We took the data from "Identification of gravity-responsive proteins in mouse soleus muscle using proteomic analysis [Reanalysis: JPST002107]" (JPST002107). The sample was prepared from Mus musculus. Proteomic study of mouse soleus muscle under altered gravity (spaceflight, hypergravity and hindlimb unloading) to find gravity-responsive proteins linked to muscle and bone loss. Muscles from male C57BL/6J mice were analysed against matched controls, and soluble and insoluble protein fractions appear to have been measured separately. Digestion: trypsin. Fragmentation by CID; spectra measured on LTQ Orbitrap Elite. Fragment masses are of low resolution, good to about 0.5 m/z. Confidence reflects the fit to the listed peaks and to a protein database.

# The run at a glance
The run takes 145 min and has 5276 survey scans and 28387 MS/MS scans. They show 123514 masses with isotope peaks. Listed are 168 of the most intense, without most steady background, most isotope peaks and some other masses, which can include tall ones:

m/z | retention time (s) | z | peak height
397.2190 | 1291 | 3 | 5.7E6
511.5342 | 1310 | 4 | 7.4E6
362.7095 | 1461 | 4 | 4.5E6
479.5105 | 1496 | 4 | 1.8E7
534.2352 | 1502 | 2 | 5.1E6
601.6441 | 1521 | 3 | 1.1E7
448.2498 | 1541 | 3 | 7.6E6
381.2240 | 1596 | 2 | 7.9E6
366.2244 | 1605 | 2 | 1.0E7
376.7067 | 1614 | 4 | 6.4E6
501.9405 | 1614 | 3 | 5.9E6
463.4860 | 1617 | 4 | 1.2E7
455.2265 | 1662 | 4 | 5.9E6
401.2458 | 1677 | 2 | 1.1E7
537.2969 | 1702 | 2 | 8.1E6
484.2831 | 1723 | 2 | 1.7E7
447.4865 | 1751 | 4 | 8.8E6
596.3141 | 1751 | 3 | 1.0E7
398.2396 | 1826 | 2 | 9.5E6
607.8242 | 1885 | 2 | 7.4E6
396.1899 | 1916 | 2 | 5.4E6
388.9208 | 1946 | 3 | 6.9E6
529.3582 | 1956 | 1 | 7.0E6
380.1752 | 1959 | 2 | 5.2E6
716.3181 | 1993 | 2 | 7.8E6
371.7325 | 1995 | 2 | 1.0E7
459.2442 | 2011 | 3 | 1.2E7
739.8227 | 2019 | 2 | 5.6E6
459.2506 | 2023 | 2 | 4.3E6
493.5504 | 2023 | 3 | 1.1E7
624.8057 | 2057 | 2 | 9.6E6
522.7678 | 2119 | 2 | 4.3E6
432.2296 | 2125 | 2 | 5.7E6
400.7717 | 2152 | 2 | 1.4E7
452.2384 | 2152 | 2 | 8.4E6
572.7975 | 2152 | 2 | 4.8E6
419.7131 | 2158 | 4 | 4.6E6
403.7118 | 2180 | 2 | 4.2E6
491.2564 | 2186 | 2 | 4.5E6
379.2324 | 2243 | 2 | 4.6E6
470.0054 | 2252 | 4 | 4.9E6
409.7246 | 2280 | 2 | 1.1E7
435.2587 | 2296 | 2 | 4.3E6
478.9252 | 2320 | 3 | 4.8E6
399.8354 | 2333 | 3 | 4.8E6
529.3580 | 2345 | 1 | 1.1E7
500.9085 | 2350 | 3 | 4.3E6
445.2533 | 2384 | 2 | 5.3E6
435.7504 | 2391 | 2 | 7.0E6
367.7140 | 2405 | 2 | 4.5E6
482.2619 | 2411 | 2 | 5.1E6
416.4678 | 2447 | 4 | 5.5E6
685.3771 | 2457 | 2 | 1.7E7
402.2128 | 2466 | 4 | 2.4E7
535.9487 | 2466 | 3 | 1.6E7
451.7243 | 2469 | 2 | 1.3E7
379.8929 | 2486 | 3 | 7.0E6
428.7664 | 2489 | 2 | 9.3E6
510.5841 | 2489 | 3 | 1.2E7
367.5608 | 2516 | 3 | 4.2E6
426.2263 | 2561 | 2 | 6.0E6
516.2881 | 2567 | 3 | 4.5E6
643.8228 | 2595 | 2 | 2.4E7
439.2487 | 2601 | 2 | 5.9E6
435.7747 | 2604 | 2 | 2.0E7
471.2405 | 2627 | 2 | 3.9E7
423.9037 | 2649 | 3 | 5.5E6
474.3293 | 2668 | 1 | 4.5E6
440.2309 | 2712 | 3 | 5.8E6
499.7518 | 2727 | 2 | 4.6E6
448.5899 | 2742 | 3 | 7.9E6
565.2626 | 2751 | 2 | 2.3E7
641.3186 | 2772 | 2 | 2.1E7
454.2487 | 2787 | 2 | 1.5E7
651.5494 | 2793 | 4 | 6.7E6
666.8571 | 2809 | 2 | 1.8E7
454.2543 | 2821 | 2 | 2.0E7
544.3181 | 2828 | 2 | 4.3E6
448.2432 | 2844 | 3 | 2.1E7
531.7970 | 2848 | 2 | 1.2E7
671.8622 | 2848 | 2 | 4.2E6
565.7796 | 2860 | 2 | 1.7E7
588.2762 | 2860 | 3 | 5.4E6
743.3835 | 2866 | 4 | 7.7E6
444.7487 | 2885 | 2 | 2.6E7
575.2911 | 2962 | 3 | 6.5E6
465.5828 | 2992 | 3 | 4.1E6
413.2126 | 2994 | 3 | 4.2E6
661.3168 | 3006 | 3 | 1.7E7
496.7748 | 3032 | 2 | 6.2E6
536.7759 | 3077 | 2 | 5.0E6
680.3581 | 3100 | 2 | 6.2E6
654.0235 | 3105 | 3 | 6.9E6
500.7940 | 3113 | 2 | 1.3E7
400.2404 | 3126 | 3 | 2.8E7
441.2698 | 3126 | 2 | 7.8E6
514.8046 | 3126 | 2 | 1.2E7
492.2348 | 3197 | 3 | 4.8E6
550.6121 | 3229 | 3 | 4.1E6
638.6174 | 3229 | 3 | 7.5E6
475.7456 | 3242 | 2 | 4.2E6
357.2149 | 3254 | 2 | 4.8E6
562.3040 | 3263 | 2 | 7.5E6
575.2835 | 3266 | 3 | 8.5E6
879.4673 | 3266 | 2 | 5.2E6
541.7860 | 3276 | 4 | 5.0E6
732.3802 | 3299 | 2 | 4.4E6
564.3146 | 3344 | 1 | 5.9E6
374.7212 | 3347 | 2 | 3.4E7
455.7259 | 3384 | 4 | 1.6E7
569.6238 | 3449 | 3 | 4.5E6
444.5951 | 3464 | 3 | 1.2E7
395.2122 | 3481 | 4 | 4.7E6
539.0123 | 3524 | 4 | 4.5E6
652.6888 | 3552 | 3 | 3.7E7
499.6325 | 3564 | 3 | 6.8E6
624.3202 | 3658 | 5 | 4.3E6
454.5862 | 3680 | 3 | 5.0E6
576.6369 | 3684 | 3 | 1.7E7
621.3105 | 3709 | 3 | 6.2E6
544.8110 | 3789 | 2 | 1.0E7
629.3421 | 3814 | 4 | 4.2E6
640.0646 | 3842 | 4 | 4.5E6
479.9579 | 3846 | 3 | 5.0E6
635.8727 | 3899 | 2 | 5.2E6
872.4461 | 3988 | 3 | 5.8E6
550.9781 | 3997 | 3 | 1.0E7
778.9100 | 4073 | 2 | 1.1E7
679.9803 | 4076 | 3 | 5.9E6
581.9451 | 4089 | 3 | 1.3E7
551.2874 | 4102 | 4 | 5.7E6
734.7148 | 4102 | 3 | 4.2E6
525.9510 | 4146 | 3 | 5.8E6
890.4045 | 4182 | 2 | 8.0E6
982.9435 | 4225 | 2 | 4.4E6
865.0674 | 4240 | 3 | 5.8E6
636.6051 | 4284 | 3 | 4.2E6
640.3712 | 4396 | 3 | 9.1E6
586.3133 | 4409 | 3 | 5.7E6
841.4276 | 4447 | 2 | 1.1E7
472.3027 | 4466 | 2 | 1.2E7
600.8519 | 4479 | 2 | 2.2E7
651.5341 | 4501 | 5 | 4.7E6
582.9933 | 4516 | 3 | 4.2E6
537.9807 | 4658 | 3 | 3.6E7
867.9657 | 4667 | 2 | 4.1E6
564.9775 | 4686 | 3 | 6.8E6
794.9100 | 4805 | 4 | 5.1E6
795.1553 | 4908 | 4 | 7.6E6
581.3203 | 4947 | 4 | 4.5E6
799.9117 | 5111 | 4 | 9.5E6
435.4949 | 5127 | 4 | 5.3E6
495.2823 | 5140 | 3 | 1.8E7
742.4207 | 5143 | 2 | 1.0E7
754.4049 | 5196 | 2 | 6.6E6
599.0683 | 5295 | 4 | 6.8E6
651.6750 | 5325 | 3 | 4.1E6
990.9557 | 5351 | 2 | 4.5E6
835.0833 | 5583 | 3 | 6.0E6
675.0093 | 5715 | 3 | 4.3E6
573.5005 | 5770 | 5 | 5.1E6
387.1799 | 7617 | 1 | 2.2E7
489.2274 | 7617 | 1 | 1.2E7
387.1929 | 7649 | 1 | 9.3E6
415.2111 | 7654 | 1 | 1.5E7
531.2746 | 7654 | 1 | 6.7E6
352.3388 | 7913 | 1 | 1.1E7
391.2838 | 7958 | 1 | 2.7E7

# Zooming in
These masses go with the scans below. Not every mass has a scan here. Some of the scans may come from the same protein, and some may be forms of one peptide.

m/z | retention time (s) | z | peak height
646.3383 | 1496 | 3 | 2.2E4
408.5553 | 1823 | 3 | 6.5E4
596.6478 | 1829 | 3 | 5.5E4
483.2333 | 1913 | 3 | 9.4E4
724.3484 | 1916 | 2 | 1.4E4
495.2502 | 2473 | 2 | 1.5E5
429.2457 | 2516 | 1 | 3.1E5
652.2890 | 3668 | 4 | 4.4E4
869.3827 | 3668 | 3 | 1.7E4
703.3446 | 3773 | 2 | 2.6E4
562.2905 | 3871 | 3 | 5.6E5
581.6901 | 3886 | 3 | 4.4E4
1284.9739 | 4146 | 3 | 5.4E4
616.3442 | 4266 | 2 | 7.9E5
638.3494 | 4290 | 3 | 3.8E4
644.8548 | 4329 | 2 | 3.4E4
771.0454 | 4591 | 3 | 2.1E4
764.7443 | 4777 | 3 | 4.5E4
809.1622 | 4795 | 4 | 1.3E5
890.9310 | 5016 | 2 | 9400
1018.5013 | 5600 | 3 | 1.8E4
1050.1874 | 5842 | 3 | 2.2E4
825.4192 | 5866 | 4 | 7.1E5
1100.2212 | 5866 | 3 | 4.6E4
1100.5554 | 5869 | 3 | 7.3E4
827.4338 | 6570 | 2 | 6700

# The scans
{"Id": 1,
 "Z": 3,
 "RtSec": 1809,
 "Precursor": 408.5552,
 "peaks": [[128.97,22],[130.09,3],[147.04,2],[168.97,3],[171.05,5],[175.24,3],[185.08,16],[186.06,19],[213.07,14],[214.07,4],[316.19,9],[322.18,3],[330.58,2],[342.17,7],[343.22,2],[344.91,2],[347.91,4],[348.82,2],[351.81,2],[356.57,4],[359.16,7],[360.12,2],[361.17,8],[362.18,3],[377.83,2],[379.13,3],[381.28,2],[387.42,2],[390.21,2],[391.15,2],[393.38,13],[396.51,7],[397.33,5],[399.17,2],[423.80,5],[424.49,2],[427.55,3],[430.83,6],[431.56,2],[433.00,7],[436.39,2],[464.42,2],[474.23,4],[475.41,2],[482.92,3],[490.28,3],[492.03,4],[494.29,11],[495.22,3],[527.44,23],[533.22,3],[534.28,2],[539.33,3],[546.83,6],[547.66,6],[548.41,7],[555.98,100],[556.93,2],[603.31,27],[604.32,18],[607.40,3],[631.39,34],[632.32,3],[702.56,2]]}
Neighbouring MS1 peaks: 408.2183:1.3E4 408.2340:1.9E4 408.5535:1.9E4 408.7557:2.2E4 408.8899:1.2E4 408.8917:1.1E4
Assignments:
| m/z | ion |
|---|---|
| 175.24 | y1+ +R |
| 322.18 | y2+ +F |
| 393.38 | y3+ +A |
| 494.29 | y4+ +T |
| 607.40 | y5+ +L |
| 359.16 | b3+ +KDD |
| 360.12 | b3+ iso1 |
| 495.22 | y4+ iso1 |
Best hit: KDDEKLTAFR selected as M+1 (0.85)

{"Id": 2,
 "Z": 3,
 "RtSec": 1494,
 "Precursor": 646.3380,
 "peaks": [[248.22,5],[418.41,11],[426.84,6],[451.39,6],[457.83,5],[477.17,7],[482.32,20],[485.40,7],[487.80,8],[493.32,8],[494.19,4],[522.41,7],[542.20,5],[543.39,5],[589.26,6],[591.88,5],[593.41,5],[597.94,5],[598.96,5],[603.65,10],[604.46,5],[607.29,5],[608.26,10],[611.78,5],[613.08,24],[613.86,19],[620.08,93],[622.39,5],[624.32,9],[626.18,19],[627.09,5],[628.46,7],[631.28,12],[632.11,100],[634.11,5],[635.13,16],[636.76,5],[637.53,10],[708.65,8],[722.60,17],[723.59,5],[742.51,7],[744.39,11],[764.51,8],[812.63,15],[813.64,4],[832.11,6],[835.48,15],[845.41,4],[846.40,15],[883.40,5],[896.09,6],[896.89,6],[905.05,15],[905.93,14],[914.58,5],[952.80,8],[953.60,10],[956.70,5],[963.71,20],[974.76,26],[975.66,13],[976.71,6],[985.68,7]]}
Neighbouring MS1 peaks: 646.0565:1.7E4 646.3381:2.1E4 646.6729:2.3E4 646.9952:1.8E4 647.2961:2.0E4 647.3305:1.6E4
Assignments: none
Best hit: not identified

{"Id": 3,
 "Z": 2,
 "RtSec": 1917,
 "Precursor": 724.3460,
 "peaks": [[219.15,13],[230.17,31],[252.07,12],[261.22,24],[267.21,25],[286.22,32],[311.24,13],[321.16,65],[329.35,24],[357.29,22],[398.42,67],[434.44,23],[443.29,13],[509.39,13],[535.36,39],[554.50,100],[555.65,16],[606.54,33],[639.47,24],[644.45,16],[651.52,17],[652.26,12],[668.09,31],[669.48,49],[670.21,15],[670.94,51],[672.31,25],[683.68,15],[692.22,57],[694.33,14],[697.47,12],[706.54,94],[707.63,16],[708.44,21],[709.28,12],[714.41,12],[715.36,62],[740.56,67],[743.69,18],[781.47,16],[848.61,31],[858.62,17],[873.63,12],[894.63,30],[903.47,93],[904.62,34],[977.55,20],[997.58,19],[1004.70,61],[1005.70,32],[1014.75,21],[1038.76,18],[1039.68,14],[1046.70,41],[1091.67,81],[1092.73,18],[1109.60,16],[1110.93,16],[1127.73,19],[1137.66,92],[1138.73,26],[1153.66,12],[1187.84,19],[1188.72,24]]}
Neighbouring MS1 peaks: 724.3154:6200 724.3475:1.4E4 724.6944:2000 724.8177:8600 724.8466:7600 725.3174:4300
Assignments:
| m/z | ion |
|---|---|
| 261.22 | y2+ +NK |
| 398.42 | y3+ +H |
| 554.50 | y5+ +GV |
| 669.48 | y6+ +D |
| 740.56 | y7+ +A |
| 903.47 | y8+ +Y |
| 1004.70 | y9+ +T |
| 1091.67 | y10+ +S |
| 639.47 | y12++ +DA |
| 668.09 | y13++ +G |
| 286.22 | b3+ +LGD |
| 357.29 | b4+ +A |
| 708.44 | b7+ +STY |
| 894.63 | b9+ +AD |
| 1187.84 | b12+ +GVH |
| 329.35 | a4+ |
| 651.52 | y6-H2O+ or b13++ |
| 715.36 | precursor-H2O++ |
| 555.65 | y5+ iso1 |
| 709.28 | b7+ iso1 |
| 904.62 | y8+ iso1 |
| 1005.70 | y9+ iso1 |
| 1092.73 | y10+ iso1 |
Best hit: LGDASTYADGVHNK (0.99)

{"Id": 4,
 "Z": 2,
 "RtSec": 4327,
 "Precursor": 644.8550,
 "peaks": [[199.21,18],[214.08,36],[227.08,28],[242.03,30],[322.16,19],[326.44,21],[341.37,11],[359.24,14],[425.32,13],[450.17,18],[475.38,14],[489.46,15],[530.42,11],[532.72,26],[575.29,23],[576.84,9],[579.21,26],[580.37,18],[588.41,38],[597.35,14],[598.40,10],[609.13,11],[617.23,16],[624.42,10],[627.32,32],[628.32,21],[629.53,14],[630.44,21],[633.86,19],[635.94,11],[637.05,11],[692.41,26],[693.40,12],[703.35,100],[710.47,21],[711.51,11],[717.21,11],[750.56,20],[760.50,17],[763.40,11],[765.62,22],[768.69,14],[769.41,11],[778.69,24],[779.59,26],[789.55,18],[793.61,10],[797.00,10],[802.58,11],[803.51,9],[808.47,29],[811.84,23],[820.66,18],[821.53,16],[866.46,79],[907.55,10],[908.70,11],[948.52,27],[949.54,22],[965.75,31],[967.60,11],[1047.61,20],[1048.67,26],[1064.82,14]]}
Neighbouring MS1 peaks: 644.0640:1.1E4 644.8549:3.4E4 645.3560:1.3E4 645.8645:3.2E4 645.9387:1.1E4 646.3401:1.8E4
Assignments:
| m/z | ion |
|---|---|
| 322.16 | y2+ +FR |
| 450.17 | y3+ +Q |
| 692.41 | y5+ +LE |
| 948.52 | y7+ +QQ |
| 1047.61 | y8+ +V |
| 242.03 | b2+ +[Carbamidomethyl]-AL |
| 341.37 | b3+ +V |
| 597.35 | b5+ +QQ |
| 710.47 | b6+ +L |
| 967.60 | b8+ +EQ |
| 214.08 | a2+ |
| 635.94 | precursor-H2O++ |
| 711.51 | b6+ iso1 |
Best hit: [Carbamidomethyl]-ALVQQLEQFR (0.50)

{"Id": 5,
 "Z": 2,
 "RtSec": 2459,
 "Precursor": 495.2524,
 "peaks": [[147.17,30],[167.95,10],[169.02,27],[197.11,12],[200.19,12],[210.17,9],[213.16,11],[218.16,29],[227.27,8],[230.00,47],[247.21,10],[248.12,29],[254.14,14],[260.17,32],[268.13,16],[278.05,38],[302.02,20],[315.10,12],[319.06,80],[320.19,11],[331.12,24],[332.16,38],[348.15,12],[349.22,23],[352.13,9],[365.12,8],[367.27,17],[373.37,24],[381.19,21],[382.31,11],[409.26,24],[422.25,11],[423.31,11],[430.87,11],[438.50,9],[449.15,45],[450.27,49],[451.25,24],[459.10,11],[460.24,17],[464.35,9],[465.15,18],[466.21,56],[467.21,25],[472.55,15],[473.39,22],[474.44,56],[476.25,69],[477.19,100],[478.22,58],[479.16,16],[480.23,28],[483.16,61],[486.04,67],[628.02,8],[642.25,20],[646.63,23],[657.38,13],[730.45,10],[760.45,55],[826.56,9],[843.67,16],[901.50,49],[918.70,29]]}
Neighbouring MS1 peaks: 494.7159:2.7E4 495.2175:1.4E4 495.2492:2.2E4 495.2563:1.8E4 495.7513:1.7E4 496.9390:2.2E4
Assignments: none
Best hit: no confident match

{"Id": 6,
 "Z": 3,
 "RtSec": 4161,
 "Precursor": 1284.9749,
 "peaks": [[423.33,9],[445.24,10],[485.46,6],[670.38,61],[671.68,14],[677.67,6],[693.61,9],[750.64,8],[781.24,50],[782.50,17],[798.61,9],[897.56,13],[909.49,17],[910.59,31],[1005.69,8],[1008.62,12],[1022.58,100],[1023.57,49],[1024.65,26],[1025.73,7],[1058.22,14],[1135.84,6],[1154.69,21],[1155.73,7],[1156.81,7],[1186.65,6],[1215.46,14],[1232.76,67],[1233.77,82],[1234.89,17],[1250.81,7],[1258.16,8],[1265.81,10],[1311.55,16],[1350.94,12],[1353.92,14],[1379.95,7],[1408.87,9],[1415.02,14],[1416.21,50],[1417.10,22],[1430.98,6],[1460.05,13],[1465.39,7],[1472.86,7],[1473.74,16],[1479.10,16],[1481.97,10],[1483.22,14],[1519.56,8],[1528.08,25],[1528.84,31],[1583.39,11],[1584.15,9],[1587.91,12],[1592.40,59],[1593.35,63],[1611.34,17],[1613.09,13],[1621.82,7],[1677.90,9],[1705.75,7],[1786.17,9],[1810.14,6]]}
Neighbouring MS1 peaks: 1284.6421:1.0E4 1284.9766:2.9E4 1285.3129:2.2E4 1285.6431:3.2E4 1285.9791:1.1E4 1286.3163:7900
Assignments:
| m/z | ion |
|---|---|
| 445.24 | y4+ |
| 670.38 | y6+ +PK |
| 798.61 | y7+ +Q |
| 897.56 | y8+ +V |
| 1154.69 | y10+ +EQ |
| 1353.92 | y12+ +AQ |
| 677.67 | y12++ |
| 1481.97 | y13+ +Q |
| 1311.55 | y23++ |
| 1416.21 | y25++ +PL |
| 1472.86 | y26++ +L |
| 485.46 | b5+ |
| 909.49 | b9+ |
| 1232.76 | b12+ +LPL |
| 1587.91 | b15+ +PEQ[Deamidated] |
| 1058.22 | b20++ |
| 1186.65 | b22++ +QE |
| 1250.81 | b23++ +Q |
| 1415.02 | b26++ +AQE |
| 1479.10 | b27++ +Q |
| 1592.40 | b29++ +VQ |
| 1008.62 | y9-NH3+ |
| 1583.39 | b29-H2O++ |
| 1022.58 | b10+ or b19++ |
| 1155.73 | y10+ iso1 |
Best hit: KGSPDQPQALPLPEQ[Deamidated]AQEQAQEQAQEQVQPKPLES (0.30); KGSPDQPQALPLPEQAQ[Deamidated]EQAQEQAQEQVQPKPLES (0.15); KGSPDQPQALPLPEQAQEQ[Deamidated]AQEQAQEQVQPKPLES (0.15); KGSPDQPQALPLPEQAQEQAQ[Deamidated]EQAQEQVQPKPLES (0.10)
Localization is not certain.

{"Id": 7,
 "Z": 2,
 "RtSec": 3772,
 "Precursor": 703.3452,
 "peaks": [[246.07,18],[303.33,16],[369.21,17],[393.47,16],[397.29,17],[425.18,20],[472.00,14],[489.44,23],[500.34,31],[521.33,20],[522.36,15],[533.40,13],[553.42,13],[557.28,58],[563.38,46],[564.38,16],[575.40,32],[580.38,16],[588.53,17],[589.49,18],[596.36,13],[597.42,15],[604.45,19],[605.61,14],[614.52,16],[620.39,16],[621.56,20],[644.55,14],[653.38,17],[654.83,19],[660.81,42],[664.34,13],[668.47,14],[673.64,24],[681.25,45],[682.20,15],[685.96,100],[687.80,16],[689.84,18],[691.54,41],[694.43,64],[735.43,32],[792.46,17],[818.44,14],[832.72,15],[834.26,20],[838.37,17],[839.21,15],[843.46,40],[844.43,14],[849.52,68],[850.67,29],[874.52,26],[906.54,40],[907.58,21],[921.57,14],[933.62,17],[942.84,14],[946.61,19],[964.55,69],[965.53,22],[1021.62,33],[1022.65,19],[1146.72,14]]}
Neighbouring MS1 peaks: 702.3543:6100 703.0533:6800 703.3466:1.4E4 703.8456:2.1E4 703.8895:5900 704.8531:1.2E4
Assignments: none
Best hit: not identified

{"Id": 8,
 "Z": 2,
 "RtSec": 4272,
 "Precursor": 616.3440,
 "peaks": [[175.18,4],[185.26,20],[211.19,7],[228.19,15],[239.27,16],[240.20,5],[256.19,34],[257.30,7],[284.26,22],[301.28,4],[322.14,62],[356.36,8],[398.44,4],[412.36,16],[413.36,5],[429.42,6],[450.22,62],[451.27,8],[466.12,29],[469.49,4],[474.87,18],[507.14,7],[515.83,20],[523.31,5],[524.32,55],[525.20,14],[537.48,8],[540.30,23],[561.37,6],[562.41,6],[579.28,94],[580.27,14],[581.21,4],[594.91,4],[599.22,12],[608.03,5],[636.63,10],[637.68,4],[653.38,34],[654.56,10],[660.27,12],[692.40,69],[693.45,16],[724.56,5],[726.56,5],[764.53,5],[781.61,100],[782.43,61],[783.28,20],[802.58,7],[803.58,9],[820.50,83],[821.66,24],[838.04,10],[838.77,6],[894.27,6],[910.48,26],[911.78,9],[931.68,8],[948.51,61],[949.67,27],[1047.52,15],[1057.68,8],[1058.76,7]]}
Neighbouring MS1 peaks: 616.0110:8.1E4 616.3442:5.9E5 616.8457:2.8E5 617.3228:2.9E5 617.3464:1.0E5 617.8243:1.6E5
Assignments:
| m/z | ion |
|---|---|
| 175.18 | y1+ +R |
| 322.14 | y2+ +F |
| 450.22 | y3+ +Q |
| 579.28 | y4+ +E |
| 692.40 | y5+ +L |
| 820.50 | y6+ +Q |
| 948.51 | y7+ +Q |
| 474.87 | y7++ |
| 1047.52 | y8+ +V |
| 524.32 | y8++ |
| 185.26 | b2+ +AL |
| 284.26 | b3+ +V |
| 412.36 | b4+ +Q |
| 540.30 | b5+ +Q |
| 653.38 | b6+ +L |
| 910.48 | b8+ +EQ |
| 1057.68 | b9+ +F |
| 561.37 | y4-H2O+ |
| 523.31 | b5-NH3+ |
| 764.53 | b7-H2O+ |
| 256.19 | a3+ |
| 413.36 | b4+ iso1 |
| 451.27 | y3+ iso1 |
| 580.27 | y4+ iso1 |
| 654.56 | b6+ iso1 |
| 693.45 | y5+ iso1 |
| 821.66 | y6+ iso1 |
| 949.67 | y7+ iso1 |
| 1058.76 | b9+ iso1 |
Best hit: ALVQQLEQFR (0.99)

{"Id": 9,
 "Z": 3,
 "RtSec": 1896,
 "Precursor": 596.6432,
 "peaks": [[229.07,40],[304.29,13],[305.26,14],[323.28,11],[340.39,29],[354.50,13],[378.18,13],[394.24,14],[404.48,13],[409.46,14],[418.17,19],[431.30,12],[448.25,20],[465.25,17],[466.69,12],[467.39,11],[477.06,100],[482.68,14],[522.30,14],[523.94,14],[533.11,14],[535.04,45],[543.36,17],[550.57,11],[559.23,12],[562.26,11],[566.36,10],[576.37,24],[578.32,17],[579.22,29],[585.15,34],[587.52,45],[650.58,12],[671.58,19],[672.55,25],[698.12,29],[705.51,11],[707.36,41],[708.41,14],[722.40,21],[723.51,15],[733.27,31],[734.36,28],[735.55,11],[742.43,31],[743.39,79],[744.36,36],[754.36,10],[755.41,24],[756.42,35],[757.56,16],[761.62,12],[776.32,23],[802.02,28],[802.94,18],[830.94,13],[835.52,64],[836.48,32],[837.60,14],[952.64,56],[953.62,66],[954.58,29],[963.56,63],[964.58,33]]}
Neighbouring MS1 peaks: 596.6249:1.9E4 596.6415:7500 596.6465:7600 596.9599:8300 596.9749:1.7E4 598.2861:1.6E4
Assignments:
| m/z | ion |
|---|---|
| 543.36 | y5+ |
| 672.55 | y6+ +Q[Deamidated] |
| 743.39 | y7+ +A |
| 953.62 | y9+ +PL |
| 698.12 | y13++ |
| 733.27 | y14++ +A |
| 802.02 | y15++ +H |
| 535.04 | y15+++ |
| 323.28 | b3+ +GQH |
| 394.24 | b4+ +A |
| 465.25 | b5+ +A |
| 707.36 | b7+ +EI |
| 354.50 | b7++ |
| 835.52 | b8+ +Q |
| 559.23 | b11++ +PLA |
| 305.26 | b3-H2O+ |
| 448.25 | b5-NH3+ |
| 576.37 | b6-H2O+ |
| 409.46 | b8-H2O++ |
| 708.41 | b7+ iso1 |
| 744.36 | y7+ iso1 |
| 836.48 | b8+ iso1 |
| 954.58 | y9+ iso1 |
Best hit: GQHAAEIQPLAQ[Deamidated]SHATK (0.70); GQHAAEIQ[Deamidated]PLAQSHATK (0.20)
Localization is not certain.

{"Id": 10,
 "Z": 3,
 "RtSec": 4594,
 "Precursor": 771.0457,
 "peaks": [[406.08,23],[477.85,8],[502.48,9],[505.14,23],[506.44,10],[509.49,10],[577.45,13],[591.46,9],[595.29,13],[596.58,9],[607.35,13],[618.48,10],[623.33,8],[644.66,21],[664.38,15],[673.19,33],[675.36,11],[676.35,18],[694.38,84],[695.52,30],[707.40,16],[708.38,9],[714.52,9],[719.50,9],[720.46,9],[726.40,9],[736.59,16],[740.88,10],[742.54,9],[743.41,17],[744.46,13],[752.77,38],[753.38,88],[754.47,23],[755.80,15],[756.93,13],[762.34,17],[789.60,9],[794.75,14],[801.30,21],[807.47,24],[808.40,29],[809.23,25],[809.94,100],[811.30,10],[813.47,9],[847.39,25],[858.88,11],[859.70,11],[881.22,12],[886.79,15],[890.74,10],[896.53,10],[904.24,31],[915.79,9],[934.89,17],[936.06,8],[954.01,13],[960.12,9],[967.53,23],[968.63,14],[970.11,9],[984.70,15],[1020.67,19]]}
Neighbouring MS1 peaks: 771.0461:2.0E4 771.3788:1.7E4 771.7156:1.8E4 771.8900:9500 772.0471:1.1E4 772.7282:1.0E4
Assignments:
| m/z | ion |
|---|---|
| 406.08 | y3+ +C[Carbamidomethyl]AR |
| 505.14 | y4+ +V |
| 675.36 | y6+ +GL |
| 847.39 | y8+ +GD |
| 673.19 | y14++ |
| 752.77 | y15++ +C[Carbamidomethyl] |
| 858.88 | y17++ +VI |
| 595.29 | b6+ |
| 694.38 | b7+ +V |
| 807.47 | b8+ +I |
| 967.53 | b9+ +C[Carbamidomethyl] |
| 676.35 | b7-H2O+ |
| 904.24 | b19++ or y9+ |
| 695.52 | b7+ iso1 |
| 968.63 | b9+ iso1 |
Best hit: SPPTVLVIC[Carbamidomethyl]GPGNN[Deamidated]GGDGLVC[Carbamidomethyl]AR (0.75); SPPTVLVIC[Carbamidomethyl]GPGN[Deamidated]NGGDGLVC[Carbamidomethyl]AR (0.25)
Localization is not certain.

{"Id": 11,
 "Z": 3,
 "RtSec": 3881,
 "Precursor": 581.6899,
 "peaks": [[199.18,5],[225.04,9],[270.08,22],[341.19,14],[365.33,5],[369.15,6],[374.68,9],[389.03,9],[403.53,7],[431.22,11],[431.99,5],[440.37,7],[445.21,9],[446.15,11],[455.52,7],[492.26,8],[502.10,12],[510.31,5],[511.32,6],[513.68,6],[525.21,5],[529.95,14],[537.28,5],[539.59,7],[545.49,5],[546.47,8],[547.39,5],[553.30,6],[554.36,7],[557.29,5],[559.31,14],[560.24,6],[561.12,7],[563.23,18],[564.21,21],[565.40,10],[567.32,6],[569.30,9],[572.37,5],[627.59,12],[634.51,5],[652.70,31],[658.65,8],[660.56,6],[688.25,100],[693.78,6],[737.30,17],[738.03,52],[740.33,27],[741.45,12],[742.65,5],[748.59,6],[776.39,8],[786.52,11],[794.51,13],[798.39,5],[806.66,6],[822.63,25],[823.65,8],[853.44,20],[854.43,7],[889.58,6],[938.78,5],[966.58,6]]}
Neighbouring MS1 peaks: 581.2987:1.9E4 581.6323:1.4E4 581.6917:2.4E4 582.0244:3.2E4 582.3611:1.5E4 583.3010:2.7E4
Assignments:
| m/z | ion |
|---|---|
| 446.15 | y3+ +NK[Carbamidomethyl]K |
| 559.31 | y4+ +L |
| 545.49 | y9++ |
| 652.70 | y11++ +VD |
| 688.25 | y12++ +A |
| 737.30 | y13++ +V |
| 492.26 | y13+++ |
| 529.95 | y14+++ +L |
| 822.63 | y15++ +G |
| 270.08 | b3+ +VGL |
| 369.15 | b4+ +V |
| 440.37 | b5+ +A |
| 341.19 | a4+ |
| 560.24 | y4+ iso1 |
Best hit: VGLVAVDKGVFVLNK[Carbamidomethyl]K (0.50); VGLVAVDK[Carbamidomethyl]GVFVLNKK (0.15)
Localization is not certain.

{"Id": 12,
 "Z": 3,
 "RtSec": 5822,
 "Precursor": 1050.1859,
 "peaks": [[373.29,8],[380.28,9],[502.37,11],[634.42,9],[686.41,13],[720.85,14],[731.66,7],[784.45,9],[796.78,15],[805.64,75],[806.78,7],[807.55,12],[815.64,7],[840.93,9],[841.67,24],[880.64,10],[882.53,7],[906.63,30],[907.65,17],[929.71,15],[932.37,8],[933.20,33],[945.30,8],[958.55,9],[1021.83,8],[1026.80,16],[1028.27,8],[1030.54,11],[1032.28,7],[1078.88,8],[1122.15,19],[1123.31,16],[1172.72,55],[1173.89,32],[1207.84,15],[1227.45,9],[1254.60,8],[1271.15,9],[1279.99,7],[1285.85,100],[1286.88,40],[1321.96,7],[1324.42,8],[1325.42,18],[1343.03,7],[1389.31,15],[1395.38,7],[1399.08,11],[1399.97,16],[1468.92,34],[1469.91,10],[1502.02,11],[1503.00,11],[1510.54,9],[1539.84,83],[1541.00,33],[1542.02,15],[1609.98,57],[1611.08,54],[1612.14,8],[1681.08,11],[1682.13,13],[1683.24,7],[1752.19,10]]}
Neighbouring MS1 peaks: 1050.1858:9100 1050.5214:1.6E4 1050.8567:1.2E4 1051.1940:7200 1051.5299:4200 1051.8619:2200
Assignments:
| m/z | ion |
|---|---|
| 373.29 | y3+ +LLK |
| 502.37 | y4+ +E |
| 815.64 | y7+ +EAL |
| 929.71 | y8+ +N |
| 1172.72 | y10+ +EN |
| 1285.85 | y11+ +L |
| 1399.08 | y12+ +I |
| 1609.98 | y14+ +PN |
| 805.64 | y14++ |
| 1681.08 | y15+ +A |
| 840.93 | y15++ |
| 1122.15 | y21++ |
| 807.55 | b7+ |
| 906.63 | b8+ +V |
| 1468.92 | b14+ |
| 1539.84 | b15+ +A |
| 1324.42 | b25++ |
| 1502.02 | b28++ +ELL |
| 796.78 | y14-H2O++ |
| 907.65 | b8+ iso1 |
| 1173.89 | y10+ iso1 |
| 1286.88 | y11+ iso1 |
| 1469.91 | b14+ iso1 |
| 1541.00 | b15+ iso1 |
| 1611.08 | y14+ iso1 |
| 1682.13 | y15+ iso1 |
Best hit: [Carbamidomethyl]-YGKDATNVGDEGGFAPNILENNEALELLK (0.50); YGK[Carbamidomethyl]DATNVGDEGGFAPNILENNEALELLK (0.20)
Localization is not certain.

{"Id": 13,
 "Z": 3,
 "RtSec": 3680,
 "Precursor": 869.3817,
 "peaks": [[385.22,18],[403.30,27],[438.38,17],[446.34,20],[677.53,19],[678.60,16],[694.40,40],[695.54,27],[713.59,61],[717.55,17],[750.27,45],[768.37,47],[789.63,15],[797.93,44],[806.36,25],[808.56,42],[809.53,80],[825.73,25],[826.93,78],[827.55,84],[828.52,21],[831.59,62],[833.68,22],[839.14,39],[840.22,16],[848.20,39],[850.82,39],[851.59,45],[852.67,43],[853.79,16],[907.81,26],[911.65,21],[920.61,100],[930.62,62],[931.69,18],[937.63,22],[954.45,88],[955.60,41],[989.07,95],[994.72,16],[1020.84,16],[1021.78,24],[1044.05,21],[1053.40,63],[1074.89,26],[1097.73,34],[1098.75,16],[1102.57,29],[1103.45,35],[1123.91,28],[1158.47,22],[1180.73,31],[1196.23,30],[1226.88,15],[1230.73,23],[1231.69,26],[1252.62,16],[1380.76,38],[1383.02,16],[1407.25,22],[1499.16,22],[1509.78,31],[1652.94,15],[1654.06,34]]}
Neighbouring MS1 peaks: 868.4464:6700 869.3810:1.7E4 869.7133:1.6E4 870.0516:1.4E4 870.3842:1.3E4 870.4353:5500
Assignments:
| m/z | ion |
|---|---|
| 438.38 | y3+ +YQK |
| 694.40 | y5+ +QK |
| 809.53 | y6+ +D |
| 937.63 | y7+ +Q |
| 1097.73 | y8+ +C[Carbamidomethyl] |
| 1652.94 | y13+ |
| 826.93 | y13++ |
| 1053.40 | y16++ +EHW |
| 1102.57 | y17++ +V |
| 403.30 | b3+ +DTW |
| 768.37 | b6+ +VEH |
| 954.45 | b7+ +W |
| 1180.73 | b9+ +PE |
| 1380.76 | b11+ +AE |
| 1509.78 | b12+ +E |
| 1020.84 | b16++ |
| 1230.73 | b19++ +KYQ |
| 677.53 | y5-NH3+ |
| 1044.05 | y16-H2O++ |
| 955.60 | b7+ iso1 |
| 1098.75 | y8+ iso1 |
Best hit: DTWVEHWPEAEEC[Carbamidomethyl]QDQKYQK (0.99)

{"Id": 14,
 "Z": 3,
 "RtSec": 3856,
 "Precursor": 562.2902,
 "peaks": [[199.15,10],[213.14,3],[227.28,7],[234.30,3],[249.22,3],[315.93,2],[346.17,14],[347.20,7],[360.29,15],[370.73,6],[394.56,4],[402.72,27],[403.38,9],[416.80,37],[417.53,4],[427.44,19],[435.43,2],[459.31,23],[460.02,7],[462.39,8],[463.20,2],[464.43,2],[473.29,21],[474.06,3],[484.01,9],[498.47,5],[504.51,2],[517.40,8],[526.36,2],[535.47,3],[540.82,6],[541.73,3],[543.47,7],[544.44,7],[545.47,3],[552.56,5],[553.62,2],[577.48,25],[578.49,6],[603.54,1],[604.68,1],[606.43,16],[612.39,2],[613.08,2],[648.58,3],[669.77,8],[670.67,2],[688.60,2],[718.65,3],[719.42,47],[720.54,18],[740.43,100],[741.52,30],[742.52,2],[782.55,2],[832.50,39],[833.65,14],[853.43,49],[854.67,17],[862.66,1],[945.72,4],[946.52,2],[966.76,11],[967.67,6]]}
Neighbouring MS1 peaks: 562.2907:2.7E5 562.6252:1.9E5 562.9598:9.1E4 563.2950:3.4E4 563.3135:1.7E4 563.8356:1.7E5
Assignments:
| m/z | ion |
|---|---|
| 740.43 | y6+ |
| 853.43 | y7+ +I |
| 427.44 | y7++ |
| 966.76 | y8+ +L |
| 484.01 | y8++ |
| 360.29 | b3+ +TEE |
| 719.42 | b6+ +EDD |
| 832.50 | b7+ +L |
| 416.80 | b7++ |
| 945.72 | b8+ +I |
| 473.29 | b8++ |
| 213.14 | b2-H2O+ |
| 720.54 | b6+ iso1 |
| 741.52 | y6+ iso1 |
| 833.65 | b7+ iso1 |
| 946.52 | b8+ iso1 |
| 967.67 | y8+ iso1 |
Best hit: TEEEDDLIHTKAKR (0.90)

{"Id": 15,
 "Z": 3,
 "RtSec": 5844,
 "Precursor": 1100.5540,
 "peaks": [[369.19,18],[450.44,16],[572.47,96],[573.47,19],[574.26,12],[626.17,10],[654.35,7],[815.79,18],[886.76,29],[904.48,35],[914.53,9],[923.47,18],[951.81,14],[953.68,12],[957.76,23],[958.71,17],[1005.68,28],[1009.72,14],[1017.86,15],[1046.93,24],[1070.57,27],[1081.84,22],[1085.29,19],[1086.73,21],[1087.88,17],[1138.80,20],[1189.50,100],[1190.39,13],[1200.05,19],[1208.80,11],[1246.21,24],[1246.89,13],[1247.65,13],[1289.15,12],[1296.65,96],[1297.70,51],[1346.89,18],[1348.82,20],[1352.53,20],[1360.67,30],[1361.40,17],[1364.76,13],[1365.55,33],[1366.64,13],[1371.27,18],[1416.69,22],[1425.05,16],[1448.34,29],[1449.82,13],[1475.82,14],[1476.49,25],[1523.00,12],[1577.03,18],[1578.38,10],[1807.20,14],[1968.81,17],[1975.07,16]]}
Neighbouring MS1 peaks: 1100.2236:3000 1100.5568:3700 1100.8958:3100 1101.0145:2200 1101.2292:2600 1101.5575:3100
Assignments:
| m/z | ion |
|---|---|
| 572.47 | y6+ |
| 815.79 | y8+ +KD |
| 886.76 | y9+ +A |
| 957.76 | y10+ +A |
| 1086.73 | y11+ +E |
| 1200.05 | y12+ +L |
| 1346.89 | y13+ +F |
| 1081.84 | y20++ |
| 1189.50 | y22++ +TN[Deamidated] |
| 1246.21 | y23++ +I |
| 1296.65 | y24++ +T |
| 1361.40 | y25++ +E |
| 1475.82 | y27++ +TQ |
| 1138.80 | b10+ |
| 1364.76 | b24++ |
| 1352.53 | y25-H2O++ |
| 1005.68 | b9-H2O+ |
| 904.48 | b24-H2O+++ or b8-H2O+ |
| 573.47 | y6+ iso1 |
| 958.71 | y10+ iso1 |
| 1087.88 | y11+ iso1 |
Best hit: TFTTQETITN[Deamidated]AETAKEWFLEAAKDPSAVAK (0.65)

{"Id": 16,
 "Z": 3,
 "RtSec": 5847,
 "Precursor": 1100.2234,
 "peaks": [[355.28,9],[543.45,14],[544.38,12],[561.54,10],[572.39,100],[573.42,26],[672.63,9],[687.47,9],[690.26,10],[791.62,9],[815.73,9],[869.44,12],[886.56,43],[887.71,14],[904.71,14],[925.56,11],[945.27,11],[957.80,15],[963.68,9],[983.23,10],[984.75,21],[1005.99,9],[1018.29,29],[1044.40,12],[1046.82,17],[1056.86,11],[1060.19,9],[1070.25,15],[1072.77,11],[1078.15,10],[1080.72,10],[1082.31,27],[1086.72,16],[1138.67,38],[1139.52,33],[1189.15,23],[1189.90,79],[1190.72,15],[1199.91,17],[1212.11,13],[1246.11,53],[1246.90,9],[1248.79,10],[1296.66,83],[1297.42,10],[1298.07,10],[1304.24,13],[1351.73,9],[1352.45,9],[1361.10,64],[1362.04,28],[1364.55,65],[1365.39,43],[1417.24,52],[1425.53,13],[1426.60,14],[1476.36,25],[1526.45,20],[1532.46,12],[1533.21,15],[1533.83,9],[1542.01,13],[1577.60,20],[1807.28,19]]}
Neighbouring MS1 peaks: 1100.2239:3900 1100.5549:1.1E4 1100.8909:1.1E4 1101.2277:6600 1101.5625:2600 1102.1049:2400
Assignments:
| m/z | ion |
|---|---|
| 572.39 | y6+ |
| 687.47 | y7+ +D |
| 815.73 | y8+ +K |
| 886.56 | y9+ +A |
| 957.80 | y10+ +A |
| 1086.72 | y11+ +E |
| 1199.91 | y12+ +L |
| 1138.67 | y21++ |
| 1189.15 | y22++ +T |
| 1246.11 | y23++ +I |
| 1296.66 | y24++ +T |
| 1361.10 | y25++ +E |
| 1364.55 | b24++ |
| 1072.77 | y20-H2O++ |
| 1532.46 | b28-H2O++ |
| 573.42 | y6+ iso1 |
| 887.71 | y9+ iso1 |
Best hit: TFTTQETITNAETAKEWFLEAAKDPSAVAK (0.90)

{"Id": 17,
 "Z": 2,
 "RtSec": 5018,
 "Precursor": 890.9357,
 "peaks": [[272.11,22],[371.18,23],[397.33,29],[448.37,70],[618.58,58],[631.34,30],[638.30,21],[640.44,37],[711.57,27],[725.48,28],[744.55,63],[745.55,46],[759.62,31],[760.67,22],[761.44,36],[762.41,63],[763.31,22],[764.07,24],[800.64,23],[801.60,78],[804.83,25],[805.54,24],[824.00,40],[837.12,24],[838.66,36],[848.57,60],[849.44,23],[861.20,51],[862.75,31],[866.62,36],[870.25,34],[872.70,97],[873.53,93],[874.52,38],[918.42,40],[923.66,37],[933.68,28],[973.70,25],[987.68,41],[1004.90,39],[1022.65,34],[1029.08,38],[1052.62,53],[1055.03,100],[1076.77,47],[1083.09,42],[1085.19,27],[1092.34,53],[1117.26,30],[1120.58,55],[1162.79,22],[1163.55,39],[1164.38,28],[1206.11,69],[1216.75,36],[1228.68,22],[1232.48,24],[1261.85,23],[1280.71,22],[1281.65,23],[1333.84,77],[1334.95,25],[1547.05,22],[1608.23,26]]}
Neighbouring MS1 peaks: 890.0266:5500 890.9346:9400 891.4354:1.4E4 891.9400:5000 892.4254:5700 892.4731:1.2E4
Assignments:
| m/z | ion |
|---|---|
| 448.37 | y4+ |
| 618.58 | y6+ +GI |
| 933.68 | y9+ +DLS |
| 1004.90 | y10+ +A |
| 1261.85 | y12+ +EQ |
| 272.11 | b2+ +[Carbamyl]-EV |
| 848.57 | b7+ |
| 1076.77 | b9+ +DL |
| 1163.55 | b10+ +S |
| 1333.84 | b12+ +GI |
| 800.64 | y8-H2O+ |
| 759.62 | b6-H2O+ |
| 1547.05 | b14-NH3+ |
| 631.34 | b5-H2O+ or y12++ |
| 849.44 | b7+ iso1 |
| 1164.38 | b10+ iso1 |
| 1334.95 | b12+ iso1 |
Best hit: [Carbamyl]-EVFTEQADLSGITEAK (0.90)

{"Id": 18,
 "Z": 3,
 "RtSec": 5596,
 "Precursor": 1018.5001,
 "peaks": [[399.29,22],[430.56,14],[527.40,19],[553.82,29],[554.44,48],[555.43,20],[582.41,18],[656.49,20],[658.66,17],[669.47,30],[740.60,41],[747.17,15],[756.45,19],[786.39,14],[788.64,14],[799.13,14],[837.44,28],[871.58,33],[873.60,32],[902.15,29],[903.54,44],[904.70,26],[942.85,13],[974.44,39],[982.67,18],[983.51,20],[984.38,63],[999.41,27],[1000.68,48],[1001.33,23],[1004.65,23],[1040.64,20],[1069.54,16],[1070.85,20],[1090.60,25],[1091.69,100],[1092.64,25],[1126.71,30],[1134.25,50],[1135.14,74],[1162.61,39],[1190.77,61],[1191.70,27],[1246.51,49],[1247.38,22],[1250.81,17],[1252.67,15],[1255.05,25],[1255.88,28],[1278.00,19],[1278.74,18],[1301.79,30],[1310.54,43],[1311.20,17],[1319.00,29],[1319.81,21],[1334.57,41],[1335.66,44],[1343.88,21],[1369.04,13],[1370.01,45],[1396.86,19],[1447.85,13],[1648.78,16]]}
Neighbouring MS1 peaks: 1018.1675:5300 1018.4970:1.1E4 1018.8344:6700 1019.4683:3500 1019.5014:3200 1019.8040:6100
Assignments:
| m/z | ion |
|---|---|
| 554.44 | y5+ |
| 669.47 | y6+ +D |
| 740.60 | y7+ +A |
| 903.54 | y8+ +Y |
| 1004.65 | y9+ +T |
| 1091.69 | y10+ +S |
| 1162.61 | y11+ +A |
| 1334.57 | y13+ +GD |
| 1447.85 | y14+ +L |
| 788.64 | y15++ +K |
| 983.51 | y18++ +FQD |
| 1090.60 | y20++ +TL |
| 1134.25 | y21++ +S |
| 1190.77 | y22++ +L |
| 1255.05 | y23++ +Q |
| 1319.00 | y24++ +Q |
| 786.39 | b7+ |
| 873.60 | b8+ +S |
| 974.44 | b9+ +T |
| 1278.74 | b24++ |
| 1396.86 | b26++ +VH |
| 399.29 | b4-H2O+ |
| 527.40 | b5-H2O+ |
| 1069.54 | b10-H2O+ |
| 555.43 | y5+ iso1 |
| 904.70 | y8+ iso1 |
| 1092.64 | y10+ iso1 |
Best hit: TDVTQQLSTLFQDKLGDASTYADGVHNK selected as M+1 (0.80); TDVTQQLSTLFQ[Deamidated]DKLGDASTYADGVHNK (0.10)
The extra dalton could be deamidation or an isotope peak.

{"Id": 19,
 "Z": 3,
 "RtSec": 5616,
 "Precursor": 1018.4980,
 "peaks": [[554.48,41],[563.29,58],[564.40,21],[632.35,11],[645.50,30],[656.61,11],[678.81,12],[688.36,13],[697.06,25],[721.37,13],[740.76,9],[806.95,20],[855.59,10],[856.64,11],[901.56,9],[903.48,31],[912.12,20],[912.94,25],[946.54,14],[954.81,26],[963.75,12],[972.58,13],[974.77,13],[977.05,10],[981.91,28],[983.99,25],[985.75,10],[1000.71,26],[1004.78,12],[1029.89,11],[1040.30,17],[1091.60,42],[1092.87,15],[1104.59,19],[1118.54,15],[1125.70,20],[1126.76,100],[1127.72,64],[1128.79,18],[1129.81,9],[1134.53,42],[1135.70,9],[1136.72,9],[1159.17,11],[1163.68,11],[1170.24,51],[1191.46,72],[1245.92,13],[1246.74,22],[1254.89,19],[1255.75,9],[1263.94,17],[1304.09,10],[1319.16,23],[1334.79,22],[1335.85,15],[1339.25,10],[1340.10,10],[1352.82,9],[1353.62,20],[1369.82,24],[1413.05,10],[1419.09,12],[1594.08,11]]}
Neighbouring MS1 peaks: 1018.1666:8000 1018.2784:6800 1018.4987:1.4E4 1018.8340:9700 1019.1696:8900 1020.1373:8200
Relative to scan 3, this peptide measures about 1605.79 Da heavier. The peaks in common include scan 3's y5+, y8+, y9+ and y10+.
Assignments:
| m/z | ion |
|---|---|
| 554.48 | y5+ |
| 903.48 | y8+ +YAD |
| 1004.78 | y9+ +T |
| 1091.60 | y10+ +S |
| 1334.79 | y13+ +GDA |
| 983.99 | y18++ |
| 1134.53 | y21++ +STL |
| 1191.46 | y22++ +L |
| 1319.16 | y24++ +QQ |
| 1369.82 | y25++ +T |
| 974.77 | b9+ |
| 855.59 | b8-H2O+ |
| 1335.85 | y13+ iso1 |
Best hit: TDVTQQLSTLFQ[Deamidated]DKLGDASTYADGVHNK (0.85)

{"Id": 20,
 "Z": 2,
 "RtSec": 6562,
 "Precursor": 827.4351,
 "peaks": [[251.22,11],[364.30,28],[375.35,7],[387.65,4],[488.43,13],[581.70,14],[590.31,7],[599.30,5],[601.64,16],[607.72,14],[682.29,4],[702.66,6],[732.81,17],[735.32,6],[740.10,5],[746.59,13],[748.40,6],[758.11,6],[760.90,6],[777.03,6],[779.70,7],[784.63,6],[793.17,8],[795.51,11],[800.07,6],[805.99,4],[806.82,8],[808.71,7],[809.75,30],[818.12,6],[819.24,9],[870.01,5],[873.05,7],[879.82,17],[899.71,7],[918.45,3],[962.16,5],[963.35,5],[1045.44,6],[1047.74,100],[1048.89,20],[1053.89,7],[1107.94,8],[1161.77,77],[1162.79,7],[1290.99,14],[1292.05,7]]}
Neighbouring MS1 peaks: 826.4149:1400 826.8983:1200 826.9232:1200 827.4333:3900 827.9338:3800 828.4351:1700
Assignments:
| m/z | ion |
|---|---|
| 375.35 | y3+ +DLK |
| 488.43 | y4+ +L |
| 601.64 | y5+ +L |
| 732.81 | y6+ +M |
| 879.82 | y7+ +F |
| 1047.74 | y9+ +PA |
| 1161.77 | y10+ +N |
| 581.70 | y10++ |
| 1290.99 | y11+ +E |
| 702.66 | y12++ +L |
| 251.22 | b2+ +SY |
| 364.30 | b3+ +L |
| 607.72 | b5+ +EN |
| 1053.89 | b9+ |
| 590.31 | b5-NH3+ |
| 1048.89 | y9+ iso1 |
| 1162.79 | y10+ iso1 |
| 1292.05 | y11+ iso1 |
Best hit: SYLENPAFMLLDLK (0.99)

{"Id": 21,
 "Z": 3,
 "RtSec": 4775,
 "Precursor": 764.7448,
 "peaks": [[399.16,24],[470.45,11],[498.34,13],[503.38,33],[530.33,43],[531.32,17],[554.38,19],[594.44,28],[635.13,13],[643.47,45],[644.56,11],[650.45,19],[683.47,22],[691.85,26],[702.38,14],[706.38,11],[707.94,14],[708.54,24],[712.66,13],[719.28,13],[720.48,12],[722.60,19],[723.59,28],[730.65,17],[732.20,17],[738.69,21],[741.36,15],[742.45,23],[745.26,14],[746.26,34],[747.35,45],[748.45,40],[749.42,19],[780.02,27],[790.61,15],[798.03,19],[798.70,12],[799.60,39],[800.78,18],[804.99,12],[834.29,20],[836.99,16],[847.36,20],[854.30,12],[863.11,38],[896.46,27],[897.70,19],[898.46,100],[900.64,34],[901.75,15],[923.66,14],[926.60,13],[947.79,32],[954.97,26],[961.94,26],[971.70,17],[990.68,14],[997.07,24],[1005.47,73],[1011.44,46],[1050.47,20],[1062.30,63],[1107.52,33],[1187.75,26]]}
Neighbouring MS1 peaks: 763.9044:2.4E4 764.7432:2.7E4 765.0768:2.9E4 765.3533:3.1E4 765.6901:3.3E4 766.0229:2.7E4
Assignments:
| m/z | ion |
|---|---|
| 530.33 | y5+ |
| 643.47 | y6+ +I |
| 742.45 | y7+ +V |
| 799.60 | y8+ +G |
| 900.64 | y9+ +T |
| 971.70 | y10+ +A |
| 719.28 | y15++ |
| 798.03 | y17++ +TG |
| 898.46 | y19++ +AE |
| 947.79 | y20++ +V |
| 1005.47 | y21++ +D |
| 498.34 | b5+ |
| 747.35 | b16++ or y16++ |
| 531.32 | y5+ iso1 |
| 644.56 | y6+ iso1 |
| 800.78 | y8+ iso1 |
| 901.75 | y9+ iso1 |
Best hit: AVLDVAETGTEAAAATGVIGGIRK + a sodium ion in place of a proton (+21.982 Da) (site open) (0.40)

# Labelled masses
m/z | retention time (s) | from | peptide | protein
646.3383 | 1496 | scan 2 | no label | -
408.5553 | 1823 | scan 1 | KDDEKLTAFR selected as M+1 | -
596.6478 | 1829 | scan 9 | GQHAAEIQPLAQ[Deamidated]SHATK (site uncertain) | Mb
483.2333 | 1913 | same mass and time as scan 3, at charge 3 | LGDASTYADGVHNK | Apoa4
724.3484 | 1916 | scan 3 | LGDASTYADGVHNK | Apoa4
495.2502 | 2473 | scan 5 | no label | -
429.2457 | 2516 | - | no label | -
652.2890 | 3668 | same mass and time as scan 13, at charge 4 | DTWVEHWPEAEEC[Carbamidomethyl]QDQKYQK | C3
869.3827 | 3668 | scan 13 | DTWVEHWPEAEEC[Carbamidomethyl]QDQKYQK | C3
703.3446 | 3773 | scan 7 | no label | -
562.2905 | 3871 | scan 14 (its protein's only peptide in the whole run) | TEEEDDLIHTKAKR | Crlf2 (rests on one peptide)
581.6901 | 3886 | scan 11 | VGLVAVDKGVFVLNK[Carbamidomethyl]K (only a guess) | C3, if the peptide is right
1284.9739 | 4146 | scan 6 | KGSPDQPQALPLPEQ[Deamidated]AQEQAQEQAQEQVQPKPLES (only a guess) | Apoa4, if the peptide is right
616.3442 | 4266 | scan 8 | ALVQQLEQFR | Apoa4
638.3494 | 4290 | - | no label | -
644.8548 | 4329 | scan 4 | [Carbamidomethyl]-ALVQQLEQFR (uncertain) | Apoa4, if the peptide is right
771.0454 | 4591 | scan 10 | SPPTVLVIC[Carbamidomethyl]GPGNN[Deamidated]GGDGLVC[Carbamidomethyl]AR (site uncertain) | Naxe
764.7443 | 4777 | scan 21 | AVLDVAETGTEAAAATGVIGGIRK, carrying a sodium ion in place of a proton (+21.982 Da) at an undetermined site (only a guess) | Serpina3k, if the peptide is right
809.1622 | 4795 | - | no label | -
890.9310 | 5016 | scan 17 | [Carbamyl]-EVFTEQADLSGITEAK | Serpina3k
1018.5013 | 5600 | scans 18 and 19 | TDVTQQLSTLFQ[Deamidated]DKLGDASTYADGVHNK | Apoa4
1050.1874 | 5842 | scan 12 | [Carbamidomethyl]-YGKDATNVGDEGGFAPNILENNEALELLK (uncertain) | Eno3, if the peptide is right
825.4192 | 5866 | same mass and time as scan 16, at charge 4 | TFTTQETITNAETAKEWFLEAAKDPSAVAK | Gpi
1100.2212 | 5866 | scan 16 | TFTTQETITNAETAKEWFLEAAKDPSAVAK | Gpi
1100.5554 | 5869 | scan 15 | TFTTQETITN[Deamidated]AETAKEWFLEAAKDPSAVAK (uncertain) | Gpi, if the peptide is right
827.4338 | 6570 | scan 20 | SYLENPAFMLLDLK | Dbt

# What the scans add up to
- Scans 3, 8, 18 and 19: 3 peptides of Apolipoprotein A-IV (Apoa4, P06728). These scans cover residues 52-79 and 317-326 of its 395 residues. Scans 4 and 6 may belong here too.